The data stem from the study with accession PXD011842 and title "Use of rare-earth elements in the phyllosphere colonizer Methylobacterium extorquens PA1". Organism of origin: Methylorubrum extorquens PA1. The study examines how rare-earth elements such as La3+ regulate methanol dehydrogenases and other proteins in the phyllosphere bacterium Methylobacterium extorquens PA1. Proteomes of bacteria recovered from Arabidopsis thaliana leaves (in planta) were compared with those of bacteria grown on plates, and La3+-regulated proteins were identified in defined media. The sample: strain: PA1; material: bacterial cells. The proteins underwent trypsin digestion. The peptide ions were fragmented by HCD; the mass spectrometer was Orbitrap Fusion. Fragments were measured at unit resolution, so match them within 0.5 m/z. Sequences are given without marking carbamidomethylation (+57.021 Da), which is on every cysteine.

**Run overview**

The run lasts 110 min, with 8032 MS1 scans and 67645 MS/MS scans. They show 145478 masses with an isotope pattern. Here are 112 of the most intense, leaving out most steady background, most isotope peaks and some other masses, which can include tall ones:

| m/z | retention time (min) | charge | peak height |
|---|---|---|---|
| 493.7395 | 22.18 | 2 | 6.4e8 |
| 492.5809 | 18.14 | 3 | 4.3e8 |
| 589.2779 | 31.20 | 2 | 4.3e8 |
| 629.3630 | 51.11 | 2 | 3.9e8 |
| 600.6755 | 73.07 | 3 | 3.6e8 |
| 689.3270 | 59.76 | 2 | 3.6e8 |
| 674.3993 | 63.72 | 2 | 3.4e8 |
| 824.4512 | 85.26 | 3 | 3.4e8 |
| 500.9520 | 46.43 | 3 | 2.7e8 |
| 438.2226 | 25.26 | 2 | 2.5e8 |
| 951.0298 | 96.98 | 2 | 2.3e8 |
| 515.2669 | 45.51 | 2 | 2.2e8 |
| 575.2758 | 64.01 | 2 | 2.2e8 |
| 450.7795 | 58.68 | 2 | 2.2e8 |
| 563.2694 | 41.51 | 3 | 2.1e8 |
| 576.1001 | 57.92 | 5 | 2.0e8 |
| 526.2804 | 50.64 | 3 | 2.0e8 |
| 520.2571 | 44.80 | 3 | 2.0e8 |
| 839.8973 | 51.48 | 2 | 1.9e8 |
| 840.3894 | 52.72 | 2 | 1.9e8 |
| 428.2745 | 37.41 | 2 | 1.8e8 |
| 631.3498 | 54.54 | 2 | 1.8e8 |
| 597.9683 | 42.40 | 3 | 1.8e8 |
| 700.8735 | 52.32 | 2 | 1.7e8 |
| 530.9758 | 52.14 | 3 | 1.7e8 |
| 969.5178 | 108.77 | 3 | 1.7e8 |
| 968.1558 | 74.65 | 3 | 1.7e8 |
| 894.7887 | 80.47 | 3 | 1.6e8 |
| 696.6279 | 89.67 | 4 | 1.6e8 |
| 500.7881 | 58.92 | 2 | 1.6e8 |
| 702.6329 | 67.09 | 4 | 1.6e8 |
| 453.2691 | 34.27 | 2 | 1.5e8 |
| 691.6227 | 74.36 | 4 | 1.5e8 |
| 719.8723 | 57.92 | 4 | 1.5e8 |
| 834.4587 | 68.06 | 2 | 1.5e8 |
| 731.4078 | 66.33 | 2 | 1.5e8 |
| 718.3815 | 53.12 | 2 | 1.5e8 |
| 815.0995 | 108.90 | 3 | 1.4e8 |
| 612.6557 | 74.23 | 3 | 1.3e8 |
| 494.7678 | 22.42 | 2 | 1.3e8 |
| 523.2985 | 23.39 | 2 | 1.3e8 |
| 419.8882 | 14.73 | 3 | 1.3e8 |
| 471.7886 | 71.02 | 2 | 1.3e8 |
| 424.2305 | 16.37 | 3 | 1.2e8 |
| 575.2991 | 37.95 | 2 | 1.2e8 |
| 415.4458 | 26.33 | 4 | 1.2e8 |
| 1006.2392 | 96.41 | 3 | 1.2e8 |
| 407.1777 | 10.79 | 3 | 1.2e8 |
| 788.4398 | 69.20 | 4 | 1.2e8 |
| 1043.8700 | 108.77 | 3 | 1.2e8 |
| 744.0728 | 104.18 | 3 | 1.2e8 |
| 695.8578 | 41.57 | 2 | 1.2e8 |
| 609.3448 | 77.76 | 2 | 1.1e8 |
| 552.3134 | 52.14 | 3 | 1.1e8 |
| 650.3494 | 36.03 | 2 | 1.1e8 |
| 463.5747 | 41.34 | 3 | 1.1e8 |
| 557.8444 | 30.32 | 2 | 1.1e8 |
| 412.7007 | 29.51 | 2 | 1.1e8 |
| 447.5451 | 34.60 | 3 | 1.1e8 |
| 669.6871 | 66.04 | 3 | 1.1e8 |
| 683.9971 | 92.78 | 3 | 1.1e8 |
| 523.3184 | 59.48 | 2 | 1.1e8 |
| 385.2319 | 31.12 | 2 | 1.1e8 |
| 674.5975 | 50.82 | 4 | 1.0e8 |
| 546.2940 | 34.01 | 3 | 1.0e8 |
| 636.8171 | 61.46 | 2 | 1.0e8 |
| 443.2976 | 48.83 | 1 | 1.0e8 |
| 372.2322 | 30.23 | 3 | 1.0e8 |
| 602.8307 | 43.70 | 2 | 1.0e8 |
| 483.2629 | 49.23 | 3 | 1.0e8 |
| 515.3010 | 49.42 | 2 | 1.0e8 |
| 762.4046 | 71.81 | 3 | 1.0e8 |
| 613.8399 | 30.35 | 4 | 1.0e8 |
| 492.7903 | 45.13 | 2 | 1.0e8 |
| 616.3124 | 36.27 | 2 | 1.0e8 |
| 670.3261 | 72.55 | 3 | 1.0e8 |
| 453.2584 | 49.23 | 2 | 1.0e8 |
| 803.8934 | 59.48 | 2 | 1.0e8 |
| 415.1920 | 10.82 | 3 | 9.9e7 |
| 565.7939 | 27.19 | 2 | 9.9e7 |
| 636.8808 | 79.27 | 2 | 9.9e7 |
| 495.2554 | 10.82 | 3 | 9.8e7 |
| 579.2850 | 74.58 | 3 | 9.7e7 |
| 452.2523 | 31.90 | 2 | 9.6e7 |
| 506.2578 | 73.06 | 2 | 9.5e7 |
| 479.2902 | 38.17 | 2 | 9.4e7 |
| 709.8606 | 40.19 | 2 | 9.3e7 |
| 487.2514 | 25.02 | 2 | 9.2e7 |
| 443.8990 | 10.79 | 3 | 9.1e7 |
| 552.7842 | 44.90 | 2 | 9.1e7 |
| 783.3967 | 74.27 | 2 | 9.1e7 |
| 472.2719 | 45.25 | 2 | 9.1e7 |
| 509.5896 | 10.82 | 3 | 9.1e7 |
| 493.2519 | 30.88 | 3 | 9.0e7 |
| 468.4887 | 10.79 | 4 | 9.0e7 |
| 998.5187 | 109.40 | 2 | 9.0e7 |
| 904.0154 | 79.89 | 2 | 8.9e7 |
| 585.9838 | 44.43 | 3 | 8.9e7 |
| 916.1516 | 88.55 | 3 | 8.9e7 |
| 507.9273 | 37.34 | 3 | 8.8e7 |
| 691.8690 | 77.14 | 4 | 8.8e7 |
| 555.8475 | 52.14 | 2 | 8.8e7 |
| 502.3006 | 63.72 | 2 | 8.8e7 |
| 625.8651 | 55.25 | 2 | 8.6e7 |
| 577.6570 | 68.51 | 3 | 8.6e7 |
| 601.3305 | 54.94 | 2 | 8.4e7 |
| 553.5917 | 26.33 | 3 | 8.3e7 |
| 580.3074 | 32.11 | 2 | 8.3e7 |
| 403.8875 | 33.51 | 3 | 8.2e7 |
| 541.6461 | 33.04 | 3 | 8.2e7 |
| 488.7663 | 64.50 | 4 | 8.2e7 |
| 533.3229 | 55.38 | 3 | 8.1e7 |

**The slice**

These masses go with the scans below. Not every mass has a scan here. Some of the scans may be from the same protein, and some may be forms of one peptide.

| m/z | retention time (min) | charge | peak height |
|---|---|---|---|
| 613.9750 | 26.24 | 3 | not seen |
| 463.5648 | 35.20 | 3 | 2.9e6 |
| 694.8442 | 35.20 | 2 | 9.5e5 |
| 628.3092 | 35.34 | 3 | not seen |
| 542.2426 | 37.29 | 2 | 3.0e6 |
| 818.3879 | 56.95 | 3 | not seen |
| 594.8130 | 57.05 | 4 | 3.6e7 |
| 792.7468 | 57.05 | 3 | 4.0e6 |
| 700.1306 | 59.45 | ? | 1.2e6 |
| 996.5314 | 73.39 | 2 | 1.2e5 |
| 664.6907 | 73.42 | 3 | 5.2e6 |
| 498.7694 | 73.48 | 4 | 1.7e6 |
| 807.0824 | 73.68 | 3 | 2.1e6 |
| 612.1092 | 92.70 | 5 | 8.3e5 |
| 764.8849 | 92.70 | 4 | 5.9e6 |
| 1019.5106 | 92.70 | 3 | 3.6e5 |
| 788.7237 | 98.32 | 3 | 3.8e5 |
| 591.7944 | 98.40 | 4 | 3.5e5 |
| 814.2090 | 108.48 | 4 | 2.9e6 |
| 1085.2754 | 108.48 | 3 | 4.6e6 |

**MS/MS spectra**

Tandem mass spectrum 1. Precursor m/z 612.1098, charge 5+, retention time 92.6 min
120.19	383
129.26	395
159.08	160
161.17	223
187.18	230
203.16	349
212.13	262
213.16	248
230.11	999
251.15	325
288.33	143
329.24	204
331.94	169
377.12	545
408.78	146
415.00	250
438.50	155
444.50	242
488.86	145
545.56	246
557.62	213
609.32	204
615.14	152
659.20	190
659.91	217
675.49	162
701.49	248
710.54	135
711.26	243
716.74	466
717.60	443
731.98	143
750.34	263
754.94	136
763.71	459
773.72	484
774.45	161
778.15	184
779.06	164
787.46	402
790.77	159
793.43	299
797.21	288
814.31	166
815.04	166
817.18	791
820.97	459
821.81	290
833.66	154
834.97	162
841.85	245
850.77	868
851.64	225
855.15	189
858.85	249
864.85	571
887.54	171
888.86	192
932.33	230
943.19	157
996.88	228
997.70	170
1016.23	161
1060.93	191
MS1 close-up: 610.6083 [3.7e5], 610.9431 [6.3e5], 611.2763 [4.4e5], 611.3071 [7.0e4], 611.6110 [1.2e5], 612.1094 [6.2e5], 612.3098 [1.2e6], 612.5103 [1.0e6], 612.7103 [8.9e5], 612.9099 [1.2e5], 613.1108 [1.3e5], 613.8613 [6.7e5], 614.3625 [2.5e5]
Peak assignments:
161.17,y2 +AA
329.24,y4 +PA
711.26,y7 +RPE
488.86,y9^2 +HK
545.56,y10^2 +L
773.72,y14^2
858.85,y16^2 +GL
932.33,y17^2 +F
996.88,y18^2 +E
1060.93,y19^2 +K
754.94,y21^3 +AA
793.43,y22^3 +D
817.18,y23^3 +A
850.77,y24^3 +T
230.11,b2 +DN
377.12,b3 +F
609.32,b5 +MT
834.97,b22^3
212.13,b2-18
120.19,F immonium
Plausible peptides: {"DNFMTADAAKEFGLIDDILHKRPEPAAA": "secure, 99%"}

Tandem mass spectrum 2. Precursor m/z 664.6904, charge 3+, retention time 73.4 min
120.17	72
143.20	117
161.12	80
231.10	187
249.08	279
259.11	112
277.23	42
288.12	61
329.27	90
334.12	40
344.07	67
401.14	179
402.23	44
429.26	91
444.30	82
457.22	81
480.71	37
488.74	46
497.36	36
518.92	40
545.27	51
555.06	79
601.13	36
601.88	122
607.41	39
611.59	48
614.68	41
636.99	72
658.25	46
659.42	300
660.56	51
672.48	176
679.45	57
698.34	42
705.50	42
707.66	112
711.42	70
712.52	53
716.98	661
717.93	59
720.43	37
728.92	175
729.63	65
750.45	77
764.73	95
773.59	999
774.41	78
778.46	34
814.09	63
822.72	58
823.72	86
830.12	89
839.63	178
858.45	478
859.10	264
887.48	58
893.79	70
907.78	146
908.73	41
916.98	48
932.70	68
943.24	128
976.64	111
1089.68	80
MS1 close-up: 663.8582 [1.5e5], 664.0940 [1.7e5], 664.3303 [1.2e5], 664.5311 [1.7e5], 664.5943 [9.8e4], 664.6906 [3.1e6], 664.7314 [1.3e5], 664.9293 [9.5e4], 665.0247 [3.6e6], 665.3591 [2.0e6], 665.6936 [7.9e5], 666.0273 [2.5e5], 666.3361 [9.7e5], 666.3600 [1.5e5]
Compared with scan 1, the neutral mass is about 1064.46 Da lighter. Shared peaks include that scan's y2, y4, y7, y14^2 and y16^2.
Peak assignments:
161.12,y2 +AA
329.27,y4 +PA
711.42,y7 +RPE
839.63,y8 +K
976.64,y9 +H
1089.68,y10 +L
601.88,y11^2 +I
659.42,y12^2 +D
716.98,y13^2 +D
773.59,y14^2 +I
830.12,y15^2 +L
858.45,y16^2 +G
277.23,b2 +EF
334.12,b3 +G
143.20,y2-18
764.73,y14-18^2
259.11,b2-18
429.26,b4-18
823.72,b14-18^2
907.78,b16-18^2
943.24,b17-18^2
249.08,a2
120.17,F immonium
Plausible peptides: {"EFGLIDDILHKRPEPAAA": "secure, 99%"}

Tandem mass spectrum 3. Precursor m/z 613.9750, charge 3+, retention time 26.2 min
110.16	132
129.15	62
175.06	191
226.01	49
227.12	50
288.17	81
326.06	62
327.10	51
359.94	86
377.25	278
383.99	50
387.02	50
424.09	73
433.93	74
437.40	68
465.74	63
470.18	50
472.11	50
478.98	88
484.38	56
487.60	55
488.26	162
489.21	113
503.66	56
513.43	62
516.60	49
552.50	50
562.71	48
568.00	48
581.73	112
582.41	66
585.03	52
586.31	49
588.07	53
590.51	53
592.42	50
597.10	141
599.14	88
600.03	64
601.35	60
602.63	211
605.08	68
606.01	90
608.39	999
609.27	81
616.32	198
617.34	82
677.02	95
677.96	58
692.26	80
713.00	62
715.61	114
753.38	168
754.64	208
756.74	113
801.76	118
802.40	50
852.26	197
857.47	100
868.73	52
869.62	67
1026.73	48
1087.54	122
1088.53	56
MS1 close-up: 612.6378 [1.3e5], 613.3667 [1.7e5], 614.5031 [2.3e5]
Peak assignments:
175.06,y1 +R
488.26,y4 +ALE
616.32,y5 +Q
753.38,y6 +H
377.25,y6^2
433.93,y7^2 +I
484.38,y8^2 +T
801.76,y13^2
852.26,y14^2 +T
437.40,b7^2
1087.54,b9 +TI
677.02,b11^2 +HQ
470.18,y4-18
608.39,parent-18^3
617.34,y5 iso1
1088.53,b9 iso1
Plausible peptides: {"HTGREYETIHQALER": "secure, 99%"}

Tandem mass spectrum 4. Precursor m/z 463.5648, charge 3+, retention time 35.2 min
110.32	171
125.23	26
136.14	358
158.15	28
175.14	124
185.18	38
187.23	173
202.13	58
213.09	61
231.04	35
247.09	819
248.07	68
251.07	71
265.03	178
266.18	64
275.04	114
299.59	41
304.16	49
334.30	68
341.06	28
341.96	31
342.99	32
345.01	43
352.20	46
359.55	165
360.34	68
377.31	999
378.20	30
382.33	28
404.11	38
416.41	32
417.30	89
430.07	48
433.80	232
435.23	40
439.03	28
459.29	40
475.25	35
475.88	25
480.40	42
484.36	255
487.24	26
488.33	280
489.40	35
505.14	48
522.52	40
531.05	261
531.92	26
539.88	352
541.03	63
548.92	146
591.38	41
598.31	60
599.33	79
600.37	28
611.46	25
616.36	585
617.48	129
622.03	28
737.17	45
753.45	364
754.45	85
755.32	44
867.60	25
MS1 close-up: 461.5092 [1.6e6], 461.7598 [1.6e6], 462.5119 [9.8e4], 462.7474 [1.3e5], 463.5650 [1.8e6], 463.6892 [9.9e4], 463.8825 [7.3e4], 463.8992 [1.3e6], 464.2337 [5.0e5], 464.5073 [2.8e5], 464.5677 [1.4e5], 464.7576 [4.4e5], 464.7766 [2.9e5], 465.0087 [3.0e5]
Compared with scan 3, this peptide measures about 451.23 Da lighter. The peaks in common include scan 3's y1, y4, y5, y6, y6^2, y7^2 and y8^2.
Peak assignments:
175.14,y1 +R
304.16,y2 +E
417.30,y3 +L
488.33,y4 +A
616.36,y5 +Q
753.45,y6 +H
377.31,y6^2
433.80,y7^2 +I
484.36,y8^2 +T
548.92,y9^2 +E
158.15,y1-17
539.88,y9-18^2
136.14,Y immonium
489.40,y4 iso1
617.48,y5 iso1
754.45,y6 iso1
Plausible peptides: {"EYETIHQALER": "secure, 99%"}

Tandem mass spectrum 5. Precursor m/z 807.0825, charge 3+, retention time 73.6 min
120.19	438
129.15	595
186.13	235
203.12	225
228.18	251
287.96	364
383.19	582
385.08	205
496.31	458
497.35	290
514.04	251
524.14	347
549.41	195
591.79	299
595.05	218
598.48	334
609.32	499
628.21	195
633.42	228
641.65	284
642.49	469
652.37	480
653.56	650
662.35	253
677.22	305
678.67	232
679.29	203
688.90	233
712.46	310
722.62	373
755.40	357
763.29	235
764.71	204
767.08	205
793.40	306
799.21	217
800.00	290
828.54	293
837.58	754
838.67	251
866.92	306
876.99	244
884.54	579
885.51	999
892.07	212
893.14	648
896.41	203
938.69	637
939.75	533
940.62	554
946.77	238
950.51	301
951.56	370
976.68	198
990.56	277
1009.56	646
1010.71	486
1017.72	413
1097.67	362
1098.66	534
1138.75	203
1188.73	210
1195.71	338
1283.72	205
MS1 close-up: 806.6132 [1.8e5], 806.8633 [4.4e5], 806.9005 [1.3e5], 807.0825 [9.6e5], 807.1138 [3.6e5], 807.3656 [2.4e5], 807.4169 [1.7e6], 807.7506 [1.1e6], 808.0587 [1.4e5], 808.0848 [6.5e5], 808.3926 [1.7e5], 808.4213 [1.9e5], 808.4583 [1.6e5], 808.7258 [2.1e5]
Peak assignments:
383.19,y3 +HAR
496.31,y4 +I
609.32,y5 +L
722.62,y6 +I
837.58,y7 +D
938.69,y8 +T
1009.56,y9 +A
662.35,y12^2 +QGQ
884.54,y17^2
678.67,y19^3 +HQ
287.96,b2 +[Carbamyl]-IM
524.14,b4 +VH
652.37,b5 +Q
950.51,b9
1097.67,b10 +F
549.41,b10^2
641.65,b12^2 +QG
228.18,y2-18
129.15,a1
120.19,F immonium
838.67,y7 iso1
1010.71,y9 iso1
Plausible peptides: {"[Carbamyl]-IMVHQPSGGFQGQATDILIHAR": "favoured, 70%"}

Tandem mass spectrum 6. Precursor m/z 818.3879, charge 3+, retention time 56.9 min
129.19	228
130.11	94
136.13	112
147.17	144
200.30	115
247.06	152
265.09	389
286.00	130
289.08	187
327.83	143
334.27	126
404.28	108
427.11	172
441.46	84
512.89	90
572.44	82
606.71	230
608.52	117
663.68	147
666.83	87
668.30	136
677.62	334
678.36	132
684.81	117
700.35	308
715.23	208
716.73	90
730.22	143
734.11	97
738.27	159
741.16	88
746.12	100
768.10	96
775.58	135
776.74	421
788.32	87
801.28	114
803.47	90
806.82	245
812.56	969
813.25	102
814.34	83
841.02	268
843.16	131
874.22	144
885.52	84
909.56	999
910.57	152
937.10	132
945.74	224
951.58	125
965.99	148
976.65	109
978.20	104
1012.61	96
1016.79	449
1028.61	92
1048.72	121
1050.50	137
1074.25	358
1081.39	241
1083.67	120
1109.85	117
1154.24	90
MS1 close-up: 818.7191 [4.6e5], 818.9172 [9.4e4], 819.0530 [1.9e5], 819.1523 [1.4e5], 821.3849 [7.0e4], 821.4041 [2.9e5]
Against scan 4, this peptide measures about 1064.47 Da heavier. Shifted by that mass, divided by the ion's charge: that scan's y6^2 to 909.56 (y16^2 here), y7^2 to 965.99 (y17^2 here), y8^2 to 1016.79 (y18^2 here), y9^2 to 1081.39 (y19^2 here).
Peak assignments:
147.17,y1 +K
289.08,y3 +AA
404.28,y4 +D
684.81,y12^2
776.74,y14^2 +AL
841.02,y15^2 +Q
909.56,y16^2 +H
965.99,y17^2 +I
1016.79,y18^2 +T
1081.39,y19^2 +E
775.58,y20^3 +Y
874.22,b14^2
129.19,y1-18
1074.25,b18-18^2
265.09,a2
812.56,parent-18^3
136.13,Y immonium
Plausible peptides: {"EYETIHQALERDNFMTADAAK": "secure, 99%"}

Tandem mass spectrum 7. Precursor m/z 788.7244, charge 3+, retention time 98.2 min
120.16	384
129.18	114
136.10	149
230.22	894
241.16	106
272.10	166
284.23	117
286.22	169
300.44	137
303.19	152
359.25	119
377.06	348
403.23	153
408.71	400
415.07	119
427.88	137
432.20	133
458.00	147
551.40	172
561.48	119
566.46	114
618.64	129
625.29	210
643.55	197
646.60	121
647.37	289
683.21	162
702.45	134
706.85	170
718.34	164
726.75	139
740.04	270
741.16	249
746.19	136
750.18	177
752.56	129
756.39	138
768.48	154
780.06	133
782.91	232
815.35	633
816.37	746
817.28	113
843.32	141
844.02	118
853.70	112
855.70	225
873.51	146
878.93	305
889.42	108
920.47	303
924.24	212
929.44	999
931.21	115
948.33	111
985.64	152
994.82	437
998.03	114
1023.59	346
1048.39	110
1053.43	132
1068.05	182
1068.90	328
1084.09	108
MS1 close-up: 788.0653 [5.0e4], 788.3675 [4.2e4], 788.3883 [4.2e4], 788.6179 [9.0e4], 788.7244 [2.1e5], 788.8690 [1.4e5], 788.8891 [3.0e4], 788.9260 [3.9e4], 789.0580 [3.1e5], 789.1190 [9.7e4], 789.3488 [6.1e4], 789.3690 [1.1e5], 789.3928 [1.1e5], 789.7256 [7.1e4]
Peak assignments:
284.23,y2 +HK
625.29,y5 +DIL
1023.59,y9
750.18,y13^2
843.32,y15^2 +DA
878.93,y16^2 +A
929.44,y17^2 +T
994.82,y18^2 +M
1068.05,y19^2 +F
230.22,b2 +DN
377.06,b3 +F
756.39,b14^2
782.91,parent-18^3
120.16,F immonium
Plausible peptides: {"DNFMTADAAKEFGLIDDILHK": "secure, 99%"}

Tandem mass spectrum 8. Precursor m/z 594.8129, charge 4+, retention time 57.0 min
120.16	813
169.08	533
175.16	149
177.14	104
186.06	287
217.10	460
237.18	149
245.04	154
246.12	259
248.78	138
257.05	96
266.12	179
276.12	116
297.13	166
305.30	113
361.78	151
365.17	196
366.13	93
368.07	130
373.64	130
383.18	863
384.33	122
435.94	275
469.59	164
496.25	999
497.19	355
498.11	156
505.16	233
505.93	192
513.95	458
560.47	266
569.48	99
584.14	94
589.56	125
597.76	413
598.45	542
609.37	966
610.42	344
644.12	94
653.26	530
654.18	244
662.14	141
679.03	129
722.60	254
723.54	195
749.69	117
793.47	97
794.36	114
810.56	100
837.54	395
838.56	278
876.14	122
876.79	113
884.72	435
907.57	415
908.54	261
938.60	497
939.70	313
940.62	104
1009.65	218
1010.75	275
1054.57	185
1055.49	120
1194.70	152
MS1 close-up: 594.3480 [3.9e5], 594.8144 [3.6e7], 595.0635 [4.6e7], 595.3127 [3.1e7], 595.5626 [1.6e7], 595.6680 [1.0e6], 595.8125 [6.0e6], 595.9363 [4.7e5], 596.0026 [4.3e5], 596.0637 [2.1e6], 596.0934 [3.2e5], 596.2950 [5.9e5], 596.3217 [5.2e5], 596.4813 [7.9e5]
Peak assignments:
175.16,y1 +R
246.12,y2 +A
383.18,y3 +H
496.25,y4 +I
248.78,y4^2
722.60,y6 +IL
361.78,y6^2
837.54,y7 +D
938.60,y8 +T
1009.65,y9 +A
569.48,y10^2 +Q
1194.70,y11 +G
597.76,y11^2
662.14,y12^2 +Q
245.04,b2 +IM
793.47,b7
907.57,b9 +GG
1054.57,b10 +F
365.17,y3-18
217.10,a2
305.30,b5^2 or y5^2
609.37,y5 or b5
884.72,y17^2 or b17^2
120.16,F immonium
384.33,y3 iso1
497.19,y4 iso1
908.54,b9 iso1
939.70,y8 iso1
1055.49,b10 iso1
Plausible peptides: {"IMVHQPSGGFQGQATDILIHAR": "secure, 99%"}

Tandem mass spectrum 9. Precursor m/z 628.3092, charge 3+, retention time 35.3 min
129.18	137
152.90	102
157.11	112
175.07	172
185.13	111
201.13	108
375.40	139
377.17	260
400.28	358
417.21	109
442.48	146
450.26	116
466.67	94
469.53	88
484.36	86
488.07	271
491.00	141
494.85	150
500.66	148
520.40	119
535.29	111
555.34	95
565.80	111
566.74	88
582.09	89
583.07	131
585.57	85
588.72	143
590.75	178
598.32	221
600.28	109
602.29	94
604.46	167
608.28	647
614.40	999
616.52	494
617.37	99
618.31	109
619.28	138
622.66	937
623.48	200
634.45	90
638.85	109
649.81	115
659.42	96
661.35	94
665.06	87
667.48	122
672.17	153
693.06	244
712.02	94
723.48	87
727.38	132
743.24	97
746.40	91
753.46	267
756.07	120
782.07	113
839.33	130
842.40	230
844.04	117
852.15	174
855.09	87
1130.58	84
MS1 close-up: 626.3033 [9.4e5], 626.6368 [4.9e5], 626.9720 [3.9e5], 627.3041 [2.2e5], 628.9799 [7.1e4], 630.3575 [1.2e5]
Against scan 3, the neutral mass is about 43.00 Da heavier. Shared peaks include that scan's y1, y4, y5, y6, y8^2 and y14^2. Shifted by that mass: scan 3's b9 to 1130.58.
Peak assignments:
175.07,y1 +R
417.21,y3 +LE
488.07,y4 +A
616.52,y5 +Q
753.46,y6 +H
484.36,y8^2 +TI
852.15,y14^2
1130.58,b9
565.80,b9^2
634.45,b10^2 +H
855.09,b14^2
157.11,y1-18
400.28,y3-17
598.32,y5-18
622.66,parent-18^3
617.37,y5 iso1
Plausible peptides: {"[Carbamyl]-HTGREYETIHQALER": "favoured, 75%"}

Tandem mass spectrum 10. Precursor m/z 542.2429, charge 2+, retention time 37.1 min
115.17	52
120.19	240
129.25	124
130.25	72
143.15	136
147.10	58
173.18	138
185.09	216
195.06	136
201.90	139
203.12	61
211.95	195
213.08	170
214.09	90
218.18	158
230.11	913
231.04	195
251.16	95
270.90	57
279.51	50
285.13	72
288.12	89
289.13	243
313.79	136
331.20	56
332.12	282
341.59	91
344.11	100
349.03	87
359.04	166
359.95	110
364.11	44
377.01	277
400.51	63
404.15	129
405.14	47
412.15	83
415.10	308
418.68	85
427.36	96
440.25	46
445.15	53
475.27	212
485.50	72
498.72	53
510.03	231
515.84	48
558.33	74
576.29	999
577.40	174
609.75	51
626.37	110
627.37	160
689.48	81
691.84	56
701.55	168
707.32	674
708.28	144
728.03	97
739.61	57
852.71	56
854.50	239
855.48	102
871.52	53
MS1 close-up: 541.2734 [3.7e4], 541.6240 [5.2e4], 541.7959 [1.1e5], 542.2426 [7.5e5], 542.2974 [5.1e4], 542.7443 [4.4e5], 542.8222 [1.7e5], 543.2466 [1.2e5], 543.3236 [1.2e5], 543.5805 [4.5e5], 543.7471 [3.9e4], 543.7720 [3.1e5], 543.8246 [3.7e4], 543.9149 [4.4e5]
Compared with scan 6, this peptide measures about 1369.67 Da lighter. The peaks in common include scan 6's y1, y3 and y4.
Peak assignments:
147.10,y1 +K
218.18,y2 +A
289.13,y3 +A
404.15,y4 +D
475.27,y5 +A
576.29,y6 +T
707.32,y7 +M
854.50,y8 +F
230.11,b2 +DN
377.01,b3 +F
558.33,y6-18
359.04,b3-18
120.19,F immonium
405.14,y4 iso1
577.40,y6 iso1
708.28,y7 iso1
855.48,y8 iso1
Plausible peptides: {"DNFMTADAAK": "secure, 99%"}

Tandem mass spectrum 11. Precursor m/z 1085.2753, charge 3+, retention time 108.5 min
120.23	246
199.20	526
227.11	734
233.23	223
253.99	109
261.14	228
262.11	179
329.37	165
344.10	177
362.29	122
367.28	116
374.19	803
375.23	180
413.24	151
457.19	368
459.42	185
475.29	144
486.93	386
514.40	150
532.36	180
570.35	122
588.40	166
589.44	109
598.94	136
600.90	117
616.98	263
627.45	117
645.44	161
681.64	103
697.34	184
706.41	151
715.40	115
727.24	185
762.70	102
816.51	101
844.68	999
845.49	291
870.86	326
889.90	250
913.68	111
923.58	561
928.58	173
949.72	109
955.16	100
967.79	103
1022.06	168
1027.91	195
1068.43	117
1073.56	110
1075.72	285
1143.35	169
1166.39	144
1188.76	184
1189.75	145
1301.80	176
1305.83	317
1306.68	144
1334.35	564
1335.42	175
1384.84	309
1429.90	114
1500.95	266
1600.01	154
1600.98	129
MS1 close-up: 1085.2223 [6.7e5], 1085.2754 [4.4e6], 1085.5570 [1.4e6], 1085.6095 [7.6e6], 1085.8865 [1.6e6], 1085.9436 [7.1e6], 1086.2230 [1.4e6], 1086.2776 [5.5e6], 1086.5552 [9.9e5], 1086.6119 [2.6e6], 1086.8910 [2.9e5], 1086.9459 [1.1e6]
Peak assignments:
928.58,y8
1075.72,y9 +F
1188.76,y10 +L
1301.80,y11 +L
1429.90,y12 +Q
1500.95,y13 +A
1600.01,y14 +V
913.68,y16^2 +LI
870.86,y24^3
889.90,y25^3 +G
923.58,y26^3 +T
227.11,b2 +II
374.19,b3 +F
588.40,b5 +LT
645.44,b6 +G
570.35,b5-18
627.45,b6-18
199.20,a2
459.42,a4
120.23,F immonium
375.23,b3 iso1
1189.75,y10 iso1
1600.98,y14 iso1
Plausible peptides: {"IIFLTGPVEDQGASLIVAQLLFLEAENPKK": "probable, 90%"}

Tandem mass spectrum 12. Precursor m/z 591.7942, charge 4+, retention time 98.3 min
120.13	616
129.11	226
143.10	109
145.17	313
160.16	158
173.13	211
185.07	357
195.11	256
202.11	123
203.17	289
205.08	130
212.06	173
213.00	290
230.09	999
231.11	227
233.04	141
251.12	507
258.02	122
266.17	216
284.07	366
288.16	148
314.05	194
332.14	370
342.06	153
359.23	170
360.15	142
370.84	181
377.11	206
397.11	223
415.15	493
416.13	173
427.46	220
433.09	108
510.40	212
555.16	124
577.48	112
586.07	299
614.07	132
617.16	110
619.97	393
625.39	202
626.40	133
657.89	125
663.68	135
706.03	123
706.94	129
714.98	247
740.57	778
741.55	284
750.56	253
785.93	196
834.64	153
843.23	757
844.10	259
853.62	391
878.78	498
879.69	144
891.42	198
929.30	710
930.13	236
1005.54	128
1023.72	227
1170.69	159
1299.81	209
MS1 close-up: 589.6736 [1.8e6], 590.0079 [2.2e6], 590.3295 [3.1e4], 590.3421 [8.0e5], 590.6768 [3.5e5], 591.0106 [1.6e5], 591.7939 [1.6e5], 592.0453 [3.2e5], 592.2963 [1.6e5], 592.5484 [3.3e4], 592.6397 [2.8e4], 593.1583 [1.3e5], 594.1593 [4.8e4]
Same neutral mass as scan 7, at another charge and at about the same time. Shared peaks include that scan's b2, b3, y2, y5, y9, y15^2, y16^2 and y17^2.
Peak assignments:
284.07,y2 +HK
510.40,y4 +IL
625.39,y5 +D
740.57,y6 +D
370.84,y6^2
853.62,y7 +I
427.46,y7^2
1023.72,y9 +GL
1170.69,y10 +F
586.07,y10^2
1299.81,y11 +E
785.93,y14^2 +AAK
843.23,y15^2 +D
878.78,y16^2 +A
929.30,y17^2 +T
619.97,y17^3
663.68,y18^3 +M
230.09,b2 +DN
377.11,b3 +F
359.23,b3-18
202.11,a2
120.13,F immonium
741.55,y6 iso1
Plausible peptides: {"DNFMTADAAKEFGLIDDILHK": "secure, 99%"}

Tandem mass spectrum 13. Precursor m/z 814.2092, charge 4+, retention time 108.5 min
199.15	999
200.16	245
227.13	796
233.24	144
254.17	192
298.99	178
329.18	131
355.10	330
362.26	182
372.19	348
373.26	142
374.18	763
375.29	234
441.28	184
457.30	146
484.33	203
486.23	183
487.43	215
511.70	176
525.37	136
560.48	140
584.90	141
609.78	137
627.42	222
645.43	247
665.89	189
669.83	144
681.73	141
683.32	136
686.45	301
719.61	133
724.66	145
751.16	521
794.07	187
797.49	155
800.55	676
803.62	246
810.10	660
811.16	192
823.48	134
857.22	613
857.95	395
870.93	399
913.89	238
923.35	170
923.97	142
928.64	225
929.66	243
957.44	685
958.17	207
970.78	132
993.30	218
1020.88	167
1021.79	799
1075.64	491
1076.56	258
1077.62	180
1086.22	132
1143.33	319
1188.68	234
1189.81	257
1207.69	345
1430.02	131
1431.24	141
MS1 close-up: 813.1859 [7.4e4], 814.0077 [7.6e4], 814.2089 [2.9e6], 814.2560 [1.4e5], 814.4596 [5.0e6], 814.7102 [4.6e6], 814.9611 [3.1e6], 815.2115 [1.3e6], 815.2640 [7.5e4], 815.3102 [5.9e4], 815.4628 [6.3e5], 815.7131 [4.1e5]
The same neutral mass as scan 11, in a different charge state and at about the same time. Recurring here: that scan's b6, y8, y9, y10, y12, y16^2, y24^3 and y26^3.
Peak assignments:
372.19,y3 +PKK
486.23,y4 +N
686.45,y6 +AE
928.64,y8 +LE
1075.64,y9 +F
1188.68,y10 +L
1430.02,y12 +QL
751.16,y13^2 +A
800.55,y14^2 +V
857.22,y15^2 +I
913.89,y16^2 +L
957.44,y17^2 +S
870.93,y24^3
923.35,y26^3 +TG
227.13,b2 +II
374.18,b3 +F
487.43,b4 +L
645.43,b6 +TG
797.49,y7-18
627.42,b6-18
823.48,b8-18
199.15,a2
810.10,parent-18^4
375.29,b3 iso1
1076.56,y9 iso1
Plausible peptides: {"IIFLTGPVEDQGASLIVAQLLFLEAENPKK": "secure, 99%"}

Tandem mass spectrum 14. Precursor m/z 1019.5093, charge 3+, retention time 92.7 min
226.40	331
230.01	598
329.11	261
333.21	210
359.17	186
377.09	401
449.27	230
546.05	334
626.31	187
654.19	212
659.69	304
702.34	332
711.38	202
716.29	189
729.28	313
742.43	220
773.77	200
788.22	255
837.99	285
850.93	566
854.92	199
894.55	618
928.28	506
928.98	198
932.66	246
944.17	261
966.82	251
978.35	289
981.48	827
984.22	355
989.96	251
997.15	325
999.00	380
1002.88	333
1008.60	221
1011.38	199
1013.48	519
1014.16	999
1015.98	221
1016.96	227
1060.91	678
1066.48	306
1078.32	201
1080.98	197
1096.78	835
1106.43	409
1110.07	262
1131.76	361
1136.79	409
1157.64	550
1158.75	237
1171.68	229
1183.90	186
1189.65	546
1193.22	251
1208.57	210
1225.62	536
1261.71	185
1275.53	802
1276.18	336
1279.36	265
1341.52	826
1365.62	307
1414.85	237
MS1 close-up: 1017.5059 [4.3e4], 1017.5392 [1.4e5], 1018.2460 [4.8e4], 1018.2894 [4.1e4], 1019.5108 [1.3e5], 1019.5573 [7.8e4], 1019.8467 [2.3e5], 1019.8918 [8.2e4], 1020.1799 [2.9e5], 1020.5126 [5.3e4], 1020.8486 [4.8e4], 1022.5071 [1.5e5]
The same neutral mass as scan 1, at another charge and at about the same time. The peaks in common include scan 1's b2, b3, y4, y7, y14^2 and y19^2.
Peak assignments:
329.11,y4
711.38,y7 +RPE
773.77,y14^2
1060.91,y19^2
1131.76,y21^2 +AA
1275.53,y24^2 +TAD
981.48,y27^3 +NFM
230.01,b2 +DN
377.09,b3 +F
1341.52,b12
928.28,b17^2
984.22,b18^2 +I
989.96,b27^3
359.17,b3-18
1013.48,parent-18^3
Plausible peptides: {"DNFMTADAAKEFGLIDDILHKRPEPAAA": "probable, 90%"}

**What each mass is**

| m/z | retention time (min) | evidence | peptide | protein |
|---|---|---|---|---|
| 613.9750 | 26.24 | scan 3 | HTGREYETIHQALER | clpP |
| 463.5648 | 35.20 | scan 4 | EYETIHQALER | clpP |
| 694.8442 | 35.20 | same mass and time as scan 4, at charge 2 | EYETIHQALER | clpP |
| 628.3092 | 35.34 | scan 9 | [Carbamyl]-HTGREYETIHQALER (uncertain) | clpP, if the peptide is right |
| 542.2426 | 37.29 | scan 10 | DNFMTADAAK | clpP |
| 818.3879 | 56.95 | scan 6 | EYETIHQALERDNFMTADAAK | clpP |
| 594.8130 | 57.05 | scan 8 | IMVHQPSGGFQGQATDILIHAR | clpP |
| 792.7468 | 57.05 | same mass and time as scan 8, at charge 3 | IMVHQPSGGFQGQATDILIHAR | clpP |
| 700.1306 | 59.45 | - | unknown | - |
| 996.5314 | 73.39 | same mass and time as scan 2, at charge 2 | EFGLIDDILHKRPEPAAA | clpP |
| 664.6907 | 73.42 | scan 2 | EFGLIDDILHKRPEPAAA | clpP |
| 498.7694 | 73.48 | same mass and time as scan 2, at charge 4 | EFGLIDDILHKRPEPAAA | clpP |
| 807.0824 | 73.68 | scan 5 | [Carbamyl]-IMVHQPSGGFQGQATDILIHAR (uncertain) | clpP, if the peptide is right |
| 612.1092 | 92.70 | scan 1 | DNFMTADAAKEFGLIDDILHKRPEPAAA | clpP |
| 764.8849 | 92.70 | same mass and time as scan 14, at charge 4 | DNFMTADAAKEFGLIDDILHKRPEPAAA | clpP |
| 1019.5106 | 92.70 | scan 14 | DNFMTADAAKEFGLIDDILHKRPEPAAA | clpP |
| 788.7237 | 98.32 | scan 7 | DNFMTADAAKEFGLIDDILHK | clpP |
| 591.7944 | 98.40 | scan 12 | DNFMTADAAKEFGLIDDILHK | clpP |
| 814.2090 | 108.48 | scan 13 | IIFLTGPVEDQGASLIVAQLLFLEAENPKK | clpP |
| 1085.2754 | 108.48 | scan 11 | IIFLTGPVEDQGASLIVAQLLFLEAENPKK | clpP |

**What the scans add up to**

- Scans 1, 2, 3, 4, 6, 7, 8, 10, 11, 12, 13 and 14: 9 peptides of ATP-dependent Clp protease proteolytic subunit (clpP, A9W5F5, Methylorubrum extorquens). These scans cover residues 38-67, 129-150 and 166-208 of its 208 residues. Scans 5 and 9 may belong here too.